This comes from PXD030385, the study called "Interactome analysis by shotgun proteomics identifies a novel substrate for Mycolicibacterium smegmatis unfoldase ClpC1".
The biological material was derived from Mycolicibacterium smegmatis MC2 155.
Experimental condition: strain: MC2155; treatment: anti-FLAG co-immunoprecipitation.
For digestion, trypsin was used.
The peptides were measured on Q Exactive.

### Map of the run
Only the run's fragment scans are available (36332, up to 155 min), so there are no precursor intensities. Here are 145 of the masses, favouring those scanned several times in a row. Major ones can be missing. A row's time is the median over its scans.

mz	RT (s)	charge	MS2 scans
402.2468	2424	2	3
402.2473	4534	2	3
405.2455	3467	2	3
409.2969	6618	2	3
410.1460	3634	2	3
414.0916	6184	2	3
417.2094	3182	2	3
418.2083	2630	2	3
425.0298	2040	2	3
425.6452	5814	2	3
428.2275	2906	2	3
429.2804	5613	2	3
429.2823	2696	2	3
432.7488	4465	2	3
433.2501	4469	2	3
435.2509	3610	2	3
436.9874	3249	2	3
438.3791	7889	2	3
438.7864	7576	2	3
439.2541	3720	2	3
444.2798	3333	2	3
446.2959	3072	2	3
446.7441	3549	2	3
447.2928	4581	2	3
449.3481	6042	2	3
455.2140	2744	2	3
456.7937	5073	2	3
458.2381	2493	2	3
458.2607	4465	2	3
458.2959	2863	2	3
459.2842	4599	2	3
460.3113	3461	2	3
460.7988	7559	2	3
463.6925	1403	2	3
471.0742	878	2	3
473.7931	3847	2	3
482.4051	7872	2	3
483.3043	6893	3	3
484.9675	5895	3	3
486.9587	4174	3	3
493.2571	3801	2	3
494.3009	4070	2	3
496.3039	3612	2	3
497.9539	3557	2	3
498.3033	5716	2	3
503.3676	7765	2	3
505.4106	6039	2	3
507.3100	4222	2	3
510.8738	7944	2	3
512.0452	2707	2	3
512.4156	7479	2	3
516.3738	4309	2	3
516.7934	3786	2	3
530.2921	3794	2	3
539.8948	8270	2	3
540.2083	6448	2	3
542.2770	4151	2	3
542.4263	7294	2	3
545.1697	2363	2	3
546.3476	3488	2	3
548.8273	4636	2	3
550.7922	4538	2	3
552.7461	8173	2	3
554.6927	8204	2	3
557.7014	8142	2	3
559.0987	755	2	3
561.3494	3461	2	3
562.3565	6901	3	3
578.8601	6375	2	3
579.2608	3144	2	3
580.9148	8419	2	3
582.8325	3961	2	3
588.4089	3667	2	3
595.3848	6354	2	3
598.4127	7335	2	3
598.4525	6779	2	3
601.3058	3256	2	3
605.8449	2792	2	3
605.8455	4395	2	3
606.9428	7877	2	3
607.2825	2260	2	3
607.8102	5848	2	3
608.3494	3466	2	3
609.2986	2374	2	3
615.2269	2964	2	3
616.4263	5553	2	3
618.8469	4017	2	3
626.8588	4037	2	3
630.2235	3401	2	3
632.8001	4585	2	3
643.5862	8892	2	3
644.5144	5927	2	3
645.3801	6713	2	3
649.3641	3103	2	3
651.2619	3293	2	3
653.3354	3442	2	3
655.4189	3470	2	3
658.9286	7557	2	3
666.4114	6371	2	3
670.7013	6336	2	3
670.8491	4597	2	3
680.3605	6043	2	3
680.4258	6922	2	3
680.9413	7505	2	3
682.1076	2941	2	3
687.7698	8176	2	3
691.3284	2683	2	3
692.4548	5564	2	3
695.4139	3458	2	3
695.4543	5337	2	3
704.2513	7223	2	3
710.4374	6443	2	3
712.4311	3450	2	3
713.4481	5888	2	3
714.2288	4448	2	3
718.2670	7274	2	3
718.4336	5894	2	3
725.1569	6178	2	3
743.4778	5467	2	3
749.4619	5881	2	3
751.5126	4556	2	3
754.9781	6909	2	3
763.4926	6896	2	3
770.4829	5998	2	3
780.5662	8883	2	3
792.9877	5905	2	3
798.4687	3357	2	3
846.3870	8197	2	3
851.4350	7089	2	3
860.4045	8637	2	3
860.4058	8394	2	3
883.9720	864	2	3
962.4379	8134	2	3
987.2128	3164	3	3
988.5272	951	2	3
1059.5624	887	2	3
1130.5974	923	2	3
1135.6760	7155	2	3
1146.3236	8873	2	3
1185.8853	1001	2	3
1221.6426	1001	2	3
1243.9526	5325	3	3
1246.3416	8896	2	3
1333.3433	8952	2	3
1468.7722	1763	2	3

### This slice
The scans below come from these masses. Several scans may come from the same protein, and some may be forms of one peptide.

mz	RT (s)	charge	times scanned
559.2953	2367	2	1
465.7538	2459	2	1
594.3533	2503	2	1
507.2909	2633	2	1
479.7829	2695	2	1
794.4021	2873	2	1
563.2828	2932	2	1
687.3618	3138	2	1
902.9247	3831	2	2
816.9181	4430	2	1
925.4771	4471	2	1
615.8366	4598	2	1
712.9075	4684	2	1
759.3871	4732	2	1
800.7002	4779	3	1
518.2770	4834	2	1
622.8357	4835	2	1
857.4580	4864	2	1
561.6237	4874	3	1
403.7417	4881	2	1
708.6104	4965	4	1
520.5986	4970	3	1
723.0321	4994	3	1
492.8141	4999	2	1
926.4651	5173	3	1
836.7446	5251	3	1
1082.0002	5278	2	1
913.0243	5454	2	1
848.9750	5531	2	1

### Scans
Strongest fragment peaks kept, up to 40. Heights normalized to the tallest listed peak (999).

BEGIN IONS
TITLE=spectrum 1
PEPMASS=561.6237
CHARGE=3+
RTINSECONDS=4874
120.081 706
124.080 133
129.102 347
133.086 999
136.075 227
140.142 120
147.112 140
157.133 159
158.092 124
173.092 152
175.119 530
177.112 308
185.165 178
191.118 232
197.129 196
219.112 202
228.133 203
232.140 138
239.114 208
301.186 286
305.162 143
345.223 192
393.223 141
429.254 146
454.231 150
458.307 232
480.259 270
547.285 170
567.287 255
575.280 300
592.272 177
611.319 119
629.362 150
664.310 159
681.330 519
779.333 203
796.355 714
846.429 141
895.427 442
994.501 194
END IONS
Likeliest peptide: FAEAGVIVVDNSSAFR via the M+1 peak [very high, 99%]
Protein: Aspartate-semialdehyde dehydrogenase (asd, A0R5N7)
Fragment ions: 120.081 imm. F, 158.092 y1-NH3, 175.119 y1, 191.118 a2, 219.112 b2, 228.133 int. AGV, 305.162 y2-NH3, 393.223 y3, 480.259 y4, 547.285 a6, 567.287 y5, 575.280 b6, 664.310 y6-NH3, 681.330 y6, 779.333 y7-NH3, 796.355 y7, 895.427 y8, 994.501 y9

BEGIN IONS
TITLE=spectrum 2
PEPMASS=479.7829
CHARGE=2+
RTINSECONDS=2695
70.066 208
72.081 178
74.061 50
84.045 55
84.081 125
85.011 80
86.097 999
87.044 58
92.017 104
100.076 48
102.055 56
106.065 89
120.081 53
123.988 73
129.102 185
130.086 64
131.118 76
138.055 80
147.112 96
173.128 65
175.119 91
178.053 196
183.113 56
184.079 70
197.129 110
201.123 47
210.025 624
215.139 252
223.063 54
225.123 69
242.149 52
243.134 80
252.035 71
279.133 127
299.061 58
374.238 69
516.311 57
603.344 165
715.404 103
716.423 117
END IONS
Likeliest peptide: ELLSAAAGVK [very high, 99%]
Protein: Aspartate-semialdehyde dehydrogenase (asd, A0R5N7)
Fragment ions: 72.081 imm. V, 84.045 imm. E-H2O, 84.081 imm. K-NH3, 86.097 imm. L/I, 102.055 a1, 129.102 y1-H2O, 130.086 y1-NH3, 147.112 y1, 173.128 int. LS-CO, 183.113 int. LS-H2O, 201.123 int. LS, 215.139 a2, 225.123 b2-H2O, 243.134 b2, 374.238 y4, 516.311 y6, 603.344 y7, 716.423 y8

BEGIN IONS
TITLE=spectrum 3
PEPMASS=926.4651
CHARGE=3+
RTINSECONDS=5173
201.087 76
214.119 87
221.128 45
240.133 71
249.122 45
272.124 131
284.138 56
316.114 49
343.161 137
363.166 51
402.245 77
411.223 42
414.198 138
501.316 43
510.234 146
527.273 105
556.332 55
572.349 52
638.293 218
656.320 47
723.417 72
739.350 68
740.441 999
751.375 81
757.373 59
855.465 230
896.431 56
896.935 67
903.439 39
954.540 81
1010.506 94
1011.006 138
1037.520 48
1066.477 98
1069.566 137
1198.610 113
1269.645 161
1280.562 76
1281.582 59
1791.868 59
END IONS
Likeliest peptide: AAAEAIETPPWEQIAEDVDPAAVNLR via the M+1 peak [very high, 99%]
Protein: Transcriptional regulator, PadR family protein (MSMEG_6227, A0R5K8)
Fragment ions: 201.087 int. AE, 214.119 b3, 240.133 int. PAA, 272.124 int. AAE, 284.138 int. PW, 316.114 int. AED, 343.161 b4, 402.245 y3, 414.198 b5, 501.316 y4, 510.234 int. PPWE, 527.273 b6, 572.349 y5, 638.293 int. PPWEQ, 656.320 b7, 723.417 y7-NH3, 739.350 b8-H2O, 740.441 y7, 751.375 int. PPWEQI, 757.373 b8, 855.465 y8, 954.540 y9, 1010.506 y18++, 1011.006 y18++ M+1, 1069.566 y10, 1198.610 y11, 1269.645 y12

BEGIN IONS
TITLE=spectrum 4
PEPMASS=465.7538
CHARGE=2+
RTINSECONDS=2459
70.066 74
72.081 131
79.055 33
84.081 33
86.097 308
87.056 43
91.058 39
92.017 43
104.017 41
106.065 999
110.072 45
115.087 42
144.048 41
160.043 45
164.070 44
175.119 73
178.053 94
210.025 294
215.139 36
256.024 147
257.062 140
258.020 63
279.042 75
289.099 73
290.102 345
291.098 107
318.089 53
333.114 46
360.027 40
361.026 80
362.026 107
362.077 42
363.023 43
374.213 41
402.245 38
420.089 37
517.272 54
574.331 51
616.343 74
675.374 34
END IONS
Likeliest peptide: NSLVDQVR [very high, 98%]
Protein: Trigger factor (tig, A0R199)
Fragment ions: 72.081 imm. V, 86.097 imm. L/I, 87.056 a1, 175.119 y1, 402.245 y3, 517.272 y4, 616.343 y5

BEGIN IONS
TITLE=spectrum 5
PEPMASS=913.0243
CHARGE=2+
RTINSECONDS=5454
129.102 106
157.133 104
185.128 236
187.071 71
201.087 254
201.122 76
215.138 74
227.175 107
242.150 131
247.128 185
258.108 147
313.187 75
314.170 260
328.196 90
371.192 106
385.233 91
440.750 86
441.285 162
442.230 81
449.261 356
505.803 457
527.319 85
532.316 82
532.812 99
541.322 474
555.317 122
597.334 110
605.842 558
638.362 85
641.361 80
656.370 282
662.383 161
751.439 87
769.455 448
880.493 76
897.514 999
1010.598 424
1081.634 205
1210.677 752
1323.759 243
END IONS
Likeliest peptide: KGAALNTIQIAELLAADL [very high, 99%]
Protein: Aspartate-semialdehyde dehydrogenase (asd, A0R5N7)
Fragment ions: 157.133 int. AL-CO, 185.128 int. AL, 187.071 int. AD, 201.087 int. AE, 215.138 int. TI, 227.175 int. LL, 242.150 int. IQ, 247.128 y2, 258.108 int. AAD, 313.187 int. QIA, 314.170 int. IAE, 328.196 b4, 371.192 y4-H2O, 440.750 b9-NH3++, 441.285 b5, 442.230 int. QIAE, 449.261 b9++, 505.803 b10++, 532.316 b11-H2O++, 532.812 b11-NH3++, 541.322 b11++, 597.334 b12-NH3++, 605.842 b12++, 638.362 b7-H2O, 656.370 b7, 662.383 b13++, 751.439 b8-H2O, 769.455 b8, 880.493 b9-NH3, 897.514 b9, 1010.598 b10, 1081.634 b11, 1210.677 b12, 1323.759 b13

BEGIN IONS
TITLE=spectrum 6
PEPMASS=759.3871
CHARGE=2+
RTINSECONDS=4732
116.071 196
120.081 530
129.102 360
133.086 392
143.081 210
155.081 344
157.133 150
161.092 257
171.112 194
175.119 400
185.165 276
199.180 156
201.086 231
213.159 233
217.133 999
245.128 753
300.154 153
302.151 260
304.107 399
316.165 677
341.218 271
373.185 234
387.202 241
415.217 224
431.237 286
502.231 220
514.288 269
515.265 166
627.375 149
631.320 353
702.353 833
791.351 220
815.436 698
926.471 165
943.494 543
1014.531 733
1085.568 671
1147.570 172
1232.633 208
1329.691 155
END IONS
Likeliest peptide: STPFAAQLAAENAAR [very high, 99%]
Protein: Small ribosomal subunit protein uS11 (rpsK, A0QSL6)
Fragment ions: 120.081 imm. F, 143.081 int. AA, 161.092 a2, 175.119 y1, 201.086 int. AE, 217.133 int. PF-CO, 245.128 int. PF, 316.165 int. PFA, 387.202 int. PFAA, 431.237 y4, 631.320 y6, 702.353 y7, 815.436 y8, 926.471 y9-NH3, 943.494 y9, 1014.531 y10, 1085.568 y11, 1232.633 y12, 1329.691 y13

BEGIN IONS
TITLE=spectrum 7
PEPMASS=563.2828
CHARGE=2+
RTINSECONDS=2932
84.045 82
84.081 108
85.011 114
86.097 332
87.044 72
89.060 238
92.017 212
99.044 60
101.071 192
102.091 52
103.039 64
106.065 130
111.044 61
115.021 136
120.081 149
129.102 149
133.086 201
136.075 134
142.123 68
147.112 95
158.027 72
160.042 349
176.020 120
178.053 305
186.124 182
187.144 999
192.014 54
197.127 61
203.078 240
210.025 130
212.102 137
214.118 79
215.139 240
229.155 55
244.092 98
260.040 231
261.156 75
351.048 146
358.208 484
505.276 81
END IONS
Likeliest peptide: TLENYFPNK [very high, 99%]
Protein: Small ribosomal subunit protein uS9 (rpsI, A0QSP9)
Fragment ions: 84.045 imm. E-H2O, 84.081 imm. K-NH3, 86.097 imm. L/I, 120.081 imm. F, 129.102 y1-H2O, 136.075 imm. Y, 147.112 y1, 187.144 a2, 197.127 b2-H2O, 215.139 b2, 261.156 y2, 358.208 y3, 505.276 y4

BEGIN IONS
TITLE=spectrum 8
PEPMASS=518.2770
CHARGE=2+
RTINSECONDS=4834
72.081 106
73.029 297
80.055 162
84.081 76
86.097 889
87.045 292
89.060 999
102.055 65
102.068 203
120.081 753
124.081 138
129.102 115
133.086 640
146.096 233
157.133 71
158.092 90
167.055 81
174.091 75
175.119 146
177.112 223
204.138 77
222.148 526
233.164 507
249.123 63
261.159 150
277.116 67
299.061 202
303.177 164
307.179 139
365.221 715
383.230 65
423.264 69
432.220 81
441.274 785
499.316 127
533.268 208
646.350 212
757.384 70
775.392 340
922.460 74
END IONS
Likeliest peptide: LFELTEAGR [very high, 99%]
Protein: Transcriptional regulator, PadR family protein (MSMEG_6227, A0R5K8)
Fragment ions: 86.097 imm. L/I, 102.055 imm. E, 120.081 imm. F, 158.092 y1-NH3, 175.119 y1, 233.164 a2, 261.159 b2, 303.177 y3, 432.220 y4, 533.268 y5, 646.350 y6, 757.384 y7-H2O, 775.392 y7, 922.460 y8

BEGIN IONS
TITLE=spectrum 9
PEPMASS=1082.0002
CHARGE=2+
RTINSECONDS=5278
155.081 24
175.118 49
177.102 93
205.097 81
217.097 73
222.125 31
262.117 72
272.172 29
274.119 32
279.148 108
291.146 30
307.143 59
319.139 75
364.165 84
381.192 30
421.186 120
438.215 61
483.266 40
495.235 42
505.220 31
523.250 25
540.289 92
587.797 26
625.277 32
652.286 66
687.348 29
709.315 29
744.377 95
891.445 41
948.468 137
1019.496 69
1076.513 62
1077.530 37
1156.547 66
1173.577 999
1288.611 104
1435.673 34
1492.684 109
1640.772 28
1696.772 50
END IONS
Likeliest peptide: GFGGFGFGFDPGAGFGFGPGGPR via the M+1 peak [very high, 99%]
Protein: Transcriptional regulator, PadR family protein (MSMEG_6227, A0R5K8)
Fragment ions: 155.081 int. PG, 175.118 y1, 177.102 a2, 205.097 b2, 262.117 b3, 272.172 y2, 291.146 a4, 319.139 b4, 483.266 y5, 505.220 b6-H2O, 540.289 y6, 652.286 b7-H2O, 687.348 y7, 709.315 b8-H2O, 744.377 y8, 891.445 y9, 948.468 y10, 1019.496 y11, 1076.513 y12, 1156.547 y13-NH3, 1173.577 y13, 1288.611 y14, 1435.673 y15, 1492.684 y16, 1696.772 y18

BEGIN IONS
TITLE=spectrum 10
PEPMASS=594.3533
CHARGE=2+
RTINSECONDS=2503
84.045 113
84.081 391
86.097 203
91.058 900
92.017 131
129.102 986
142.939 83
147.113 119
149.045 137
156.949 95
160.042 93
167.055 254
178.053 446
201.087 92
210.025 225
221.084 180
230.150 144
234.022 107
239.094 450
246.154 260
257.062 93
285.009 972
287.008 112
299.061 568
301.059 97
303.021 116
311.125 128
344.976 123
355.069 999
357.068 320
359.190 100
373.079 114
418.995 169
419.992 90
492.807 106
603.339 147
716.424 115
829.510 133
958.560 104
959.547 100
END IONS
Compared with scan 2, this peptide measures about 229.14 Da heavier. The peaks in common include that scan's y1, y7 and y8.
Likeliest peptide: TKELLSAAAGVK [high, 90%]
Protein: Aspartate-semialdehyde dehydrogenase (asd, A0R5N7)
Fragment ions: 84.045 imm. E-H2O, 84.081 imm. K-NH3, 86.097 imm. L/I, 129.102 y1-H2O, 147.113 y1, 230.150 b2, 359.190 b3, 603.339 y7, 716.424 y8, 829.510 y9, 958.560 y10

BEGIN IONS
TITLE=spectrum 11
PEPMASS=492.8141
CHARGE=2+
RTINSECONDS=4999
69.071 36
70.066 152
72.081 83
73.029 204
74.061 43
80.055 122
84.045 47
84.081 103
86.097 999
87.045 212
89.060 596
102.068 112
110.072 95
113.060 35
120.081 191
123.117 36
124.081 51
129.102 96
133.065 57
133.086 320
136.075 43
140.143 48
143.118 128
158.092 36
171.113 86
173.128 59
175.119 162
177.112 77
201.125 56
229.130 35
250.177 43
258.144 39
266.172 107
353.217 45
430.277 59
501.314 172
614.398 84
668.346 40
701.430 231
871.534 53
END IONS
Likeliest peptide: LGISIAALAR [very high, 99%]
Protein: Uncharacterized protein (MSMEI_0991, I7FZQ6)
Fragment ions: 86.097 imm. L/I, 143.118 a2, 158.092 y1-NH3, 171.113 b2, 173.128 int. IS-CO, 175.119 y1, 201.125 int. IS, 229.130 y2-NH3, 258.144 int. GIS, 353.217 b4-H2O, 430.277 y4, 501.314 y5, 614.398 y6, 701.430 y7, 871.534 y9

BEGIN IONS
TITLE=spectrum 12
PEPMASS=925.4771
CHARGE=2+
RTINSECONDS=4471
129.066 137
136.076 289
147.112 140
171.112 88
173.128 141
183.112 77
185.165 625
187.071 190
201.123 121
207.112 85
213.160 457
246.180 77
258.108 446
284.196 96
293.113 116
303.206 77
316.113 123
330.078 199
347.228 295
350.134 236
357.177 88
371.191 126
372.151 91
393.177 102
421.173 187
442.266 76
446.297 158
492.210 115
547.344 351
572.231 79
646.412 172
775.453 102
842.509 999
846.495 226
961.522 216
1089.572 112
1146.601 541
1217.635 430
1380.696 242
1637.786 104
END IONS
Likeliest peptide: LVAGEYAGQDAEVTVTVK [very high, 99%]
Protein: Trigger factor (tig, A0R199)
Fragment ions: 129.066 int. AG, 136.076 imm. Y, 147.112 y1, 171.112 int. VA, 173.128 int. VT-CO, 183.112 int. VT-H2O, 185.165 a2, 187.071 int. GE, 201.123 int. VT, 213.160 b2, 246.180 y2, 258.108 int. AGE, 284.196 b3, 293.113 int. EY, 316.113 int. DAE, 347.228 y3, 350.134 int. GEY, 357.177 int. VAGE, 372.151 int. AGQD, 421.173 int. AGEY, 446.297 y4, 547.344 y5, 646.412 y6, 775.453 y7, 846.495 y8, 961.522 y9, 1089.572 y10, 1146.601 y11, 1217.635 y12, 1380.696 y13, 1637.786 y16

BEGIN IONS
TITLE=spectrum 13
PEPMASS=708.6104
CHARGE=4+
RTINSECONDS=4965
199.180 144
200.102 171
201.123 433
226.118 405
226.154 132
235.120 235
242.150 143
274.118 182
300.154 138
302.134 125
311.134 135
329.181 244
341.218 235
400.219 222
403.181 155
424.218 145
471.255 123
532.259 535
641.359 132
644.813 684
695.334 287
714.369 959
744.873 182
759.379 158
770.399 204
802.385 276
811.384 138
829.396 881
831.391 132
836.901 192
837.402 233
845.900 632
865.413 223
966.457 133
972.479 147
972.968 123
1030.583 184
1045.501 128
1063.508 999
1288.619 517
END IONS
Likeliest peptide: SLQAAGLEVGTISDVTPQPHN(deam)GC(cam)RPPK via the M+1 peak [high, 90%]
Protein: Small ribosomal subunit protein uS11 (rpsK, A0QSL6)
Fragment ions: 200.102 int. QA, 201.123 b2, 226.118 int. PQ, 226.154 y2-H2O, 235.120 int. PH, 242.150 int. LQ, 300.154 int. GLE, 302.134 int. SDV, 329.181 b3, 341.218 y3, 400.219 b4, 403.181 int. SDVT, 424.218 int. TPQP, 471.255 b5, 532.259 y9++, 641.359 b7, 644.813 y11++, 695.334 y12++, 714.369 y6, 744.873 y13++, 770.399 b8, 802.385 y14++, 829.396 y7, 836.901 y15-H2O++, 837.402 y15-H2O++ M+1, 845.900 y15++, 966.457 y8, 972.479 y18-H2O++, 972.968 y18-NH3++, 1063.508 y9, 1288.619 y11

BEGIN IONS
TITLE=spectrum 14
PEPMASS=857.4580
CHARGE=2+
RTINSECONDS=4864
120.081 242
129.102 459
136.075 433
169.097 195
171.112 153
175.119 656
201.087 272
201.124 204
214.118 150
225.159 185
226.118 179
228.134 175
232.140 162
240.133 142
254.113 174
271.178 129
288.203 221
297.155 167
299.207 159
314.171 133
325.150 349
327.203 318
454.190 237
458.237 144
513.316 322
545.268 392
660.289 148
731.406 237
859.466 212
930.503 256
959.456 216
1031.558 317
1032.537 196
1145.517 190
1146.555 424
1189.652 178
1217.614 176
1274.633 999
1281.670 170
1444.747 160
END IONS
Likeliest peptide: GVLGIGADTAQATAAELR [very high, 99%]
Protein: Cell wall synthesis protein CwsA (cwsA, A0QNF5)
Fragment ions: 129.102 a2, 171.112 int. LG, 175.119 y1, 201.087 int. AE, 228.134 int. GIG, 271.178 y2-NH3, 288.203 y2, 299.207 a4, 314.171 int. AEL, 327.203 b4, 731.406 y7, 859.466 y8, 930.503 y9, 1031.558 y10, 1217.614 y12, 1274.633 y13, 1444.747 y15

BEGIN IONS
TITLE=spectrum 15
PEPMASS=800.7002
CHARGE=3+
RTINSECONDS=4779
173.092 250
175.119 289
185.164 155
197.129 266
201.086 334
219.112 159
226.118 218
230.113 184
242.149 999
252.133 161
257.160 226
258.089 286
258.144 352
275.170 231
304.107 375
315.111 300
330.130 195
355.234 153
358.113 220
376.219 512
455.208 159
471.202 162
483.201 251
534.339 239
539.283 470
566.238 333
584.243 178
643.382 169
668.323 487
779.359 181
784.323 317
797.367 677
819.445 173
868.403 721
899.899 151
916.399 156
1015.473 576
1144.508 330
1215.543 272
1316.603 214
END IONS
Likeliest peptide: GALLSC(cam)PC(cam)GPATAEFAEEYTQK [very high, 99%]
Protein: Extracellular ligand-binding receptor (MSMEI_3164, I7G1I1)
Fragment ions: 173.092 int. AT, 201.086 int. AE, 219.112 int. FA, 226.118 int. GPA, 230.113 int. TQ, 242.149 b3, 257.160 y2-H2O, 258.089 int. C(cam)P, 258.144 y2-NH3, 275.170 y2, 315.111 int. PC(cam)G, 330.130 int. AEE, 355.234 b4, 376.219 y3, 483.201 int. PC(cam)GPA, 539.283 y4, 668.323 y5, 779.359 y6-H2O, 797.367 y6, 868.403 y7, 899.899 y16++, 916.399 b9, 1015.473 y8, 1144.508 y9, 1215.543 y10, 1316.603 y11

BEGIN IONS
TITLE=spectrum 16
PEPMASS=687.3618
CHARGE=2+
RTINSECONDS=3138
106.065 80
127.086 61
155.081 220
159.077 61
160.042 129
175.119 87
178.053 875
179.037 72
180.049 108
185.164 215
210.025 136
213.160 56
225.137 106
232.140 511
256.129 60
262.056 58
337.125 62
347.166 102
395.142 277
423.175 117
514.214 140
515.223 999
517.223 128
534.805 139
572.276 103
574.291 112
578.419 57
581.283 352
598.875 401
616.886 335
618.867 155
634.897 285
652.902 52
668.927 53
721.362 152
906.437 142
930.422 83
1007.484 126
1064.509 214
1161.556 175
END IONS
Likeliest peptide: LVPGTGQFNLDGR [very high, 99%]
Protein: Small ribosomal subunit protein uS9 (rpsI, A0QSP9)
Fragment ions: 175.119 y1, 185.164 a2, 213.160 b2, 232.140 y2, 256.129 int. PGT, 347.166 y3, 572.276 y11-H2O++, 574.291 y5, 581.283 y11++, 721.362 y6, 906.437 y8, 1007.484 y9, 1064.509 y10, 1161.556 y11

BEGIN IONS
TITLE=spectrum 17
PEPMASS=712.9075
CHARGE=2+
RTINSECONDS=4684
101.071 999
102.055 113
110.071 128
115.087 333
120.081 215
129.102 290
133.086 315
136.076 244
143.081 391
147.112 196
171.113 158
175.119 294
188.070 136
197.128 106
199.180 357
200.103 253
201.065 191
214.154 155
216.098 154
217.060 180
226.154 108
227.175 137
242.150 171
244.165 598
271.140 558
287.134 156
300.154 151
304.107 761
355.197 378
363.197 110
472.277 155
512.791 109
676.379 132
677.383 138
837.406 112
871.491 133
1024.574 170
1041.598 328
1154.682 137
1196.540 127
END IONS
Likeliest peptide: AAQLGLNTAIVEPK [very high, 99%]
Protein: Dihydrolipoyl dehydrogenase (lpd, I7FX95)
Fragment ions: 101.071 imm. Q, 102.055 imm. E, 115.087 a2, 129.102 y1-H2O, 143.081 b2, 147.112 y1, 226.154 y2-H2O, 244.165 y2, 271.140 b3, 287.134 int. NTA, 355.197 y3-H2O, 472.277 y4, 512.791 y10-NH3++, 677.383 y13++, 871.491 y8, 1024.574 y10-NH3, 1041.598 y10, 1154.682 y11

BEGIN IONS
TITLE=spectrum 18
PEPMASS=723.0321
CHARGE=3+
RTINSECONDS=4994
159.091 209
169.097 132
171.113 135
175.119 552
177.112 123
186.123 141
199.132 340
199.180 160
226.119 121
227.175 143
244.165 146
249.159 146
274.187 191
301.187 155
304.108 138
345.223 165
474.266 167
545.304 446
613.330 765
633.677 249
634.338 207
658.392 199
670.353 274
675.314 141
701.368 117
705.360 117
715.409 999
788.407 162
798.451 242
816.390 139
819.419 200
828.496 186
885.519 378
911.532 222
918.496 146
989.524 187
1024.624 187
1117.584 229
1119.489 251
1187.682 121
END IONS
Likeliest peptide: KVC(cam)VVDDSTDYGLGLAEAVR [high, 90%]
Protein: Extracellular ligand-binding receptor (MSMEI_3164, I7G1I1)
Fragment ions: 171.113 int. GL, 175.119 y1, 274.187 y2, 345.223 y3, 474.266 y4, 545.304 y5, 658.392 y6, 701.368 b6, 715.409 y7, 816.390 b7, 828.496 y8, 885.519 y9, 1119.489 b10

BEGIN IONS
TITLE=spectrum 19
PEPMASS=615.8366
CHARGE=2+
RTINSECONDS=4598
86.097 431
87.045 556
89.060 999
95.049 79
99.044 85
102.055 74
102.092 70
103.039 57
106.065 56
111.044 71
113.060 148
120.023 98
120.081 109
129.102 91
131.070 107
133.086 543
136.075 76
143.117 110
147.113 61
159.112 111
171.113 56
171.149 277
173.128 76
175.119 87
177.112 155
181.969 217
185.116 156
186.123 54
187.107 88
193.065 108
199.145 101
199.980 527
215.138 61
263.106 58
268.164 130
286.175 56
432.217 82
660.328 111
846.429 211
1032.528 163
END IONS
Likeliest peptide: VVSVSVIDEAGR [very high, 99%]
Protein: Transcription termination/antitermination protein NusA (nusA, I7G703)
Fragment ions: 86.097 imm. L/I, 102.055 imm. E, 171.149 a2, 175.119 y1, 199.145 b2, 268.164 b3-H2O, 286.175 b3, 432.217 y4, 660.328 y6, 846.429 y8, 1032.528 y10

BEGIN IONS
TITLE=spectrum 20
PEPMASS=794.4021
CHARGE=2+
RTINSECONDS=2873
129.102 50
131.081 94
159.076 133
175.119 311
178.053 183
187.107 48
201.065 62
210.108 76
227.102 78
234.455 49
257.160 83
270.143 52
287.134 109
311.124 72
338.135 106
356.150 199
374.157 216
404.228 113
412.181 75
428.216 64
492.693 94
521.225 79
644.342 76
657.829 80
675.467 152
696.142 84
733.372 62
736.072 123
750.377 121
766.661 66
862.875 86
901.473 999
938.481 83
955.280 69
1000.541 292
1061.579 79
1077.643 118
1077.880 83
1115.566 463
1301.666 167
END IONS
Likeliest peptide: SAQSVDVPESAITGAR [high, 90%]
Protein: Uncharacterized protein (MSMEG_3244, A0QXB8)
Fragment ions: 131.081 a2, 159.076 b2, 175.119 y1, 187.107 int. SV, 227.102 int. PE, 287.134 b3, 404.228 y4, 901.473 y9, 1000.541 y10, 1115.566 y11, 1301.666 y13

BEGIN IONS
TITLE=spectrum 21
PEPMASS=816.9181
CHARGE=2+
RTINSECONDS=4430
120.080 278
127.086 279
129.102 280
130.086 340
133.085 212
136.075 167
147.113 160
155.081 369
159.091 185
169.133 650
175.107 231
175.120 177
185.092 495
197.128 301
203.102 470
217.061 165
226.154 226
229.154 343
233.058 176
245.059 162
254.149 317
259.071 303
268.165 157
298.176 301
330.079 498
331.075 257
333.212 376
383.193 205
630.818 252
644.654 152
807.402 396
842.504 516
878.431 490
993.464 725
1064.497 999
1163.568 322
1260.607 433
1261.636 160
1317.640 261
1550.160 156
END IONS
Likeliest peptide: TTLGPVADASC(cam)NISVK [very high, 99%]
Protein: Extracellular ligand-binding receptor (MSMEI_3164, I7G1I1)
Fragment ions: 127.086 int. GP-CO, 129.102 y1-H2O, 130.086 y1-NH3, 147.113 y1, 155.081 int. GP, 169.133 int. PV-CO, 175.107 a2, 185.092 b2-H2O, 197.128 int. PV, 203.102 b2, 229.154 y2-NH3, 254.149 int. GPV, 268.165 int. LGP, 298.176 b3-H2O, 333.212 y3, 383.193 int. PVAD, 630.818 y12++, 807.402 y7, 878.431 y8, 993.464 y9, 1064.497 y10, 1163.568 y11, 1260.607 y12, 1317.640 y13

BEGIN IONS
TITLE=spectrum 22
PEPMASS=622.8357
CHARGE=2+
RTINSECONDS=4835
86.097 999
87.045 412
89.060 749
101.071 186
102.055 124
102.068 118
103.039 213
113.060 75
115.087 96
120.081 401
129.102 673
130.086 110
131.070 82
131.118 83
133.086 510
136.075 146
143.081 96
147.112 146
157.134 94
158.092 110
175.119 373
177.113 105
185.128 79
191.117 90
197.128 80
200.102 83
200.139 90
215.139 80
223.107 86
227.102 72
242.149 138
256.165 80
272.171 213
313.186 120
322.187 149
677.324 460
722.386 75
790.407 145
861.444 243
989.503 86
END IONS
Likeliest peptide: AALQALPEEFR [very high, 99%]
Protein: ECF RNA polymerase sigma factor SigH (sigH, A0QTP2)
Fragment ions: 86.097 imm. L/I, 101.071 imm. Q, 102.055 imm. E, 115.087 a2, 120.081 imm. F, 143.081 b2, 158.092 y1-NH3, 175.119 y1, 256.165 b3, 313.186 int. ALQ, 322.187 y2, 677.324 y5, 790.407 y6, 861.444 y7, 989.503 y8

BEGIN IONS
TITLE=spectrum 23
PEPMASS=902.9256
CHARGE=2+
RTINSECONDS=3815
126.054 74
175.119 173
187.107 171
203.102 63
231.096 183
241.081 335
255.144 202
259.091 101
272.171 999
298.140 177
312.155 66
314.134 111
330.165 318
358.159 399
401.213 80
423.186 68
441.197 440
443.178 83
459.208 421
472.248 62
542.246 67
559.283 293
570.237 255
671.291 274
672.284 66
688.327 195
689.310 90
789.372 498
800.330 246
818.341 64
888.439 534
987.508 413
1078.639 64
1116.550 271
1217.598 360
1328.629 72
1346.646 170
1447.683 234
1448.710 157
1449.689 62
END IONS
Likeliest peptide: (ac)-TDVTETEVVTESAEPR [very high, 99%]
Protein: Small ribosomal subunit protein uS9 (rpsI, A0QSP9)
Fragment ions: 175.119 y1, 231.096 a2, 241.081 b2-H2O, 255.144 y2-NH3, 259.091 b2, 272.171 y2, 298.140 int. AEP, 330.165 a3, 358.159 b3, 401.213 y3, 441.197 b4-H2O, 459.208 b4, 472.248 y4, 559.283 y5, 570.237 b5-H2O, 671.291 b6-H2O, 688.327 y6, 789.372 y7, 800.330 b7-H2O, 818.341 b7, 888.439 y8, 987.508 y9, 1116.550 y10, 1217.598 y11, 1328.629 y12-H2O, 1346.646 y12, 1447.683 y13

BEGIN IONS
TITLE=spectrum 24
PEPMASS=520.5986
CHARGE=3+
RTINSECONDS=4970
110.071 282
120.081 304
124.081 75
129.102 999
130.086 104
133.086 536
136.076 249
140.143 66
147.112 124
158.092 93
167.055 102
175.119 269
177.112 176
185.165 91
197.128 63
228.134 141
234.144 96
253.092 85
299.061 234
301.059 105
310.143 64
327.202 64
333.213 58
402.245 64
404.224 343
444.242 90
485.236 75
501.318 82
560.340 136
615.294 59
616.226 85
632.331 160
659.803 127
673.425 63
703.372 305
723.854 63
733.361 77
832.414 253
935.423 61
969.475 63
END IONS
Likeliest peptide: LKAYDHEAIDASAR [very high, 99%]
Protein: Small ribosomal subunit protein uS10 (rpsJ, A0QSD0)
Fragment ions: 110.071 imm. H, 136.076 imm. Y, 158.092 y1-NH3, 175.119 y1, 404.224 y4, 485.236 y9++, 632.331 y6, 659.803 y12++, 703.372 y7, 723.854 y13++, 832.414 y8, 969.475 y9

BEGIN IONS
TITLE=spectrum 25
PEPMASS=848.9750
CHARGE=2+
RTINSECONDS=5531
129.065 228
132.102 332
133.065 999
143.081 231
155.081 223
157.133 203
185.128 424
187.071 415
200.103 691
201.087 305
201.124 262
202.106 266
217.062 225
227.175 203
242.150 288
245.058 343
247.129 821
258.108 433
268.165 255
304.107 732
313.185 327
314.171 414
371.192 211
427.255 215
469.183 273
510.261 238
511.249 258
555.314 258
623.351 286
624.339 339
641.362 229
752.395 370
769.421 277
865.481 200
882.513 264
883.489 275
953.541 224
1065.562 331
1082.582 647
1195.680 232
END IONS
Relative to scan 5, this peptide measures about 128.10 Da lighter. Recurring here: that scan's y2. Shifted by that mass: that scan's b4 to 200.103 (b3 here), b5 to 313.185 (b4 here), b8 to 641.362 (b7 here), b9 to 769.421 (b8 here), b11 to 953.541 (b10 here).
Likeliest peptide: GAALNTIQIAELLAADL [very high, 99%]
Protein: Aspartate-semialdehyde dehydrogenase (asd, A0R5N7)
Fragment ions: 129.065 b2, 132.102 y1, 143.081 int. AA, 157.133 int. AL-CO, 185.128 int. AL, 187.071 int. AD, 200.103 b3, 201.087 int. AE, 227.175 int. LL, 242.150 int. IQ, 247.129 y2, 258.108 int. AAD, 313.185 b4, 314.171 int. IAE, 371.192 y4-H2O, 427.255 int. IAEL, 510.261 b6-H2O, 511.249 b6-NH3, 623.351 b7-H2O, 624.339 b7-NH3, 641.362 b7, 752.395 b8-NH3, 769.421 b8, 865.481 b9-NH3, 953.541 b10, 1065.562 b11-NH3, 1082.582 b11

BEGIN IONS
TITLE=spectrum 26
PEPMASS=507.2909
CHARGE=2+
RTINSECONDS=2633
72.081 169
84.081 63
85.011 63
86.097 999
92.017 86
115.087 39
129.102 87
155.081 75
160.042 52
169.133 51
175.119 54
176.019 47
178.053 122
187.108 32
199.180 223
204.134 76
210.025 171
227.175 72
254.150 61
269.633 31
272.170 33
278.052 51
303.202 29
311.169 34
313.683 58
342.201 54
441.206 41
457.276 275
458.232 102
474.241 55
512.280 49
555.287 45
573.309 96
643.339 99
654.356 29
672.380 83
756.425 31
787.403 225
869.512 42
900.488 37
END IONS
Likeliest peptide: ILDVVNNAR [very high, 99%]
Protein: Transcriptional regulator, PadR family protein (MSMEG_6227, A0R5K8)
Fragment ions: 72.081 imm. V, 86.097 imm. L/I, 175.119 y1, 199.180 a2, 227.175 b2, 342.201 b3, 474.241 y4, 573.309 y5, 672.380 y6, 787.403 y7, 900.488 y8

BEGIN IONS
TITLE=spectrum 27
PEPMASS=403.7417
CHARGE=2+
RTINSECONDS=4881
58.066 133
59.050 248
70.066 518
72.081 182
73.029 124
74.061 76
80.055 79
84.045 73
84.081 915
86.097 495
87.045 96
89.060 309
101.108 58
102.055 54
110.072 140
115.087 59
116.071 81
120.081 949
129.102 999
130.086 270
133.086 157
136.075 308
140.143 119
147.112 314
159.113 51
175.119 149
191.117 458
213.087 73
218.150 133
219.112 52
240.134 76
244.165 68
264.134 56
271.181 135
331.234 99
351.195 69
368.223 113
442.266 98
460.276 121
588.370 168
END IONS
Likeliest peptide: AFKELAK [very high, 99%]
Protein: Trigger factor (tig, A0R199)
Fragment ions: 84.045 imm. E-H2O, 84.081 imm. K-NH3, 86.097 imm. L/I, 101.108 imm. K, 102.055 imm. E, 120.081 imm. F, 129.102 y1-H2O, 130.086 y1-NH3, 147.112 y1, 191.117 a2, 218.150 y2, 219.112 b2, 331.234 y3, 368.223 y6++, 442.266 y4-H2O, 460.276 y4, 588.370 y5

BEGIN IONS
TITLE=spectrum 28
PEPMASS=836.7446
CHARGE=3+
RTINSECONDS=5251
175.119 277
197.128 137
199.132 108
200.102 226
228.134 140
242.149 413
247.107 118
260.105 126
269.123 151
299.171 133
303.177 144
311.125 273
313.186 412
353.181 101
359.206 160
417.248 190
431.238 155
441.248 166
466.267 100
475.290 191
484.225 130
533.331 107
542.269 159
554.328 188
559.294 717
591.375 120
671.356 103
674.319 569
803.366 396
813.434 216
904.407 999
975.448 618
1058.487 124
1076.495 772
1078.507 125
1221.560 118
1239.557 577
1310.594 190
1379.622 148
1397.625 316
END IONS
Likeliest peptide: GAIAQLMGAVAQSAYTATEDQQQR [very high, 99%]
Protein: Transcriptional regulator, PadR family protein (MSMEG_6227, A0R5K8)
Fragment ions: 175.119 y1, 200.102 int. AQ, 228.134 int. GAV, 242.149 b3, 260.105 int. MGA, 299.171 int. VAQ, 303.177 y2, 313.186 b4, 431.238 y3, 441.248 b5, 542.269 y4-NH3, 554.328 b6, 559.294 y4, 674.319 y5, 803.366 y6, 813.434 b9, 904.407 y7, 975.448 y8, 1058.487 y9-H2O, 1076.495 y9, 1239.557 y10, 1310.594 y11, 1379.622 y12-H2O, 1397.625 y12

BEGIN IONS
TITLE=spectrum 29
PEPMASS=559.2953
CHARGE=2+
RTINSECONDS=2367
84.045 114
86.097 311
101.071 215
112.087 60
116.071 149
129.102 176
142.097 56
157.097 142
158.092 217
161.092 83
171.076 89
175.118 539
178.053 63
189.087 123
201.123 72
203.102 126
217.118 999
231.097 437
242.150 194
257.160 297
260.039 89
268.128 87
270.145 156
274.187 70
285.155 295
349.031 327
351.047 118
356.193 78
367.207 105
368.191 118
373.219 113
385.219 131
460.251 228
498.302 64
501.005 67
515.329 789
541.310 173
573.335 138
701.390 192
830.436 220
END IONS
Likeliest peptide: STVEQLSPTR [very high, 99%]
Protein: Trigger factor (tig, A0R199)
Fragment ions: 84.045 imm. E-H2O, 86.097 imm. L/I, 101.071 imm. Q, 112.087 imm. R-NH3, 158.092 y1-NH3, 161.092 a2, 171.076 b2-H2O, 175.118 y1, 189.087 b2, 270.145 b3-H2O, 356.193 y3-NH3, 373.219 y3, 460.251 y4, 573.335 y5, 701.390 y6, 830.436 y7

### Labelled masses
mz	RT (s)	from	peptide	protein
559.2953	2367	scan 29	STVEQLSPTR	tig
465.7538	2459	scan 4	NSLVDQVR	tig
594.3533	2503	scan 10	TKELLSAAAGVK	asd
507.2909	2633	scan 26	ILDVVNNAR	Transcriptional regulator, PadR family protein (A0R5K8)
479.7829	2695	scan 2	ELLSAAAGVK	asd
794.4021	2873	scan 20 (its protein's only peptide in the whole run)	SAQSVDVPESAITGAR	Uncharacterized protein (A0QXB8) (rests on one peptide)
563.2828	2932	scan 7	TLENYFPNK	rpsI
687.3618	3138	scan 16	LVPGTGQFNLDGR	rpsI
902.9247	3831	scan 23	(ac)-TDVTETEVVTESAEPR	rpsI
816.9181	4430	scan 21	TTLGPVADASC(cam)NISVK	Extracellular ligand-binding receptor (I7G1I1)
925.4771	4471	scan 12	LVAGEYAGQDAEVTVTVK	tig
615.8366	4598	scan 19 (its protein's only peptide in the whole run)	VVSVSVIDEAGR	nusA (rests on one peptide)
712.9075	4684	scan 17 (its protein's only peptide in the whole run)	AAQLGLNTAIVEPK	lpd (rests on one peptide)
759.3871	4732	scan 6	STPFAAQLAAENAAR	rpsK
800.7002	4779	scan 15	GALLSC(cam)PC(cam)GPATAEFAEEYTQK	Extracellular ligand-binding receptor (I7G1I1)
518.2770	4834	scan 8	LFELTEAGR	Transcriptional regulator, PadR family protein (A0R5K8)
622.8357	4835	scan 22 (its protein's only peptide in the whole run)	AALQALPEEFR	sigH (rests on one peptide)
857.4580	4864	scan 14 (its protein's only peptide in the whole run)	GVLGIGADTAQATAAELR	cwsA (rests on one peptide)
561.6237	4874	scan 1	FAEAGVIVVDNSSAFR via the M+1 peak	asd
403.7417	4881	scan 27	AFKELAK	tig
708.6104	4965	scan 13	SLQAAGLEVGTISDVTPQPHN(deam)GC(cam)RPPK via the M+1 peak	rpsK
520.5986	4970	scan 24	LKAYDHEAIDASAR	rpsJ
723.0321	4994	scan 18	KVC(cam)VVDDSTDYGLGLAEAVR	Extracellular ligand-binding receptor (I7G1I1)
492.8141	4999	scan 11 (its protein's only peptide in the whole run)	LGISIAALAR	Uncharacterized protein (I7FZQ6) (rests on one peptide)
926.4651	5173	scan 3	AAAEAIETPPWEQIAEDVDPAAVNLR via the M+1 peak	Transcriptional regulator, PadR family protein (A0R5K8)
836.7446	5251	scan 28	GAIAQLMGAVAQSAYTATEDQQQR	Transcriptional regulator, PadR family protein (A0R5K8)
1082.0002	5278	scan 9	GFGGFGFGFDPGAGFGFGPGGPR via the M+1 peak	Transcriptional regulator, PadR family protein (A0R5K8)
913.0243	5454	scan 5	KGAALNTIQIAELLAADL	asd
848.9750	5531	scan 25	GAALNTIQIAELLAADL	asd

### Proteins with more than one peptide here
- Scans 1, 2, 5, 10 and 25: 5 peptides of Aspartate-semialdehyde dehydrogenase (asd, A0R5N7). These scans cover residues 83-98, 274-285 and 329-346 of its 346 residues.
- Scans 3, 8, 9, 26 and 28: 5 peptides of Transcriptional regulator, PadR family protein (MSMEG_6227, A0R5K8). These scans cover residues 70-92 and 169-236 of its 246 residues.
- Scans 4, 12, 27 and 29: 4 peptides of Trigger factor (tig, A0R199). These scans cover residues 3-12, 31-37, 218-235 and 264-271 of its 469 residues.
- Scans 6 and 13: 2 peptides of Small ribosomal subunit protein uS11 (rpsK, A0QSL6). These scans cover residues 67-81 and 108-134 of its 138 residues.
- Scans 7, 16 and 23: 3 peptides of Small ribosomal subunit protein uS9 (rpsI, A0QSP9). These scans cover residues 2-17 and 41-62 of its 150 residues.
- Scans 15, 18 and 21: 3 peptides of Extracellular ligand-binding receptor (MSMEI_3164, I7G1I1). These scans cover residues 212-247 and 314-335 of its 403 residues.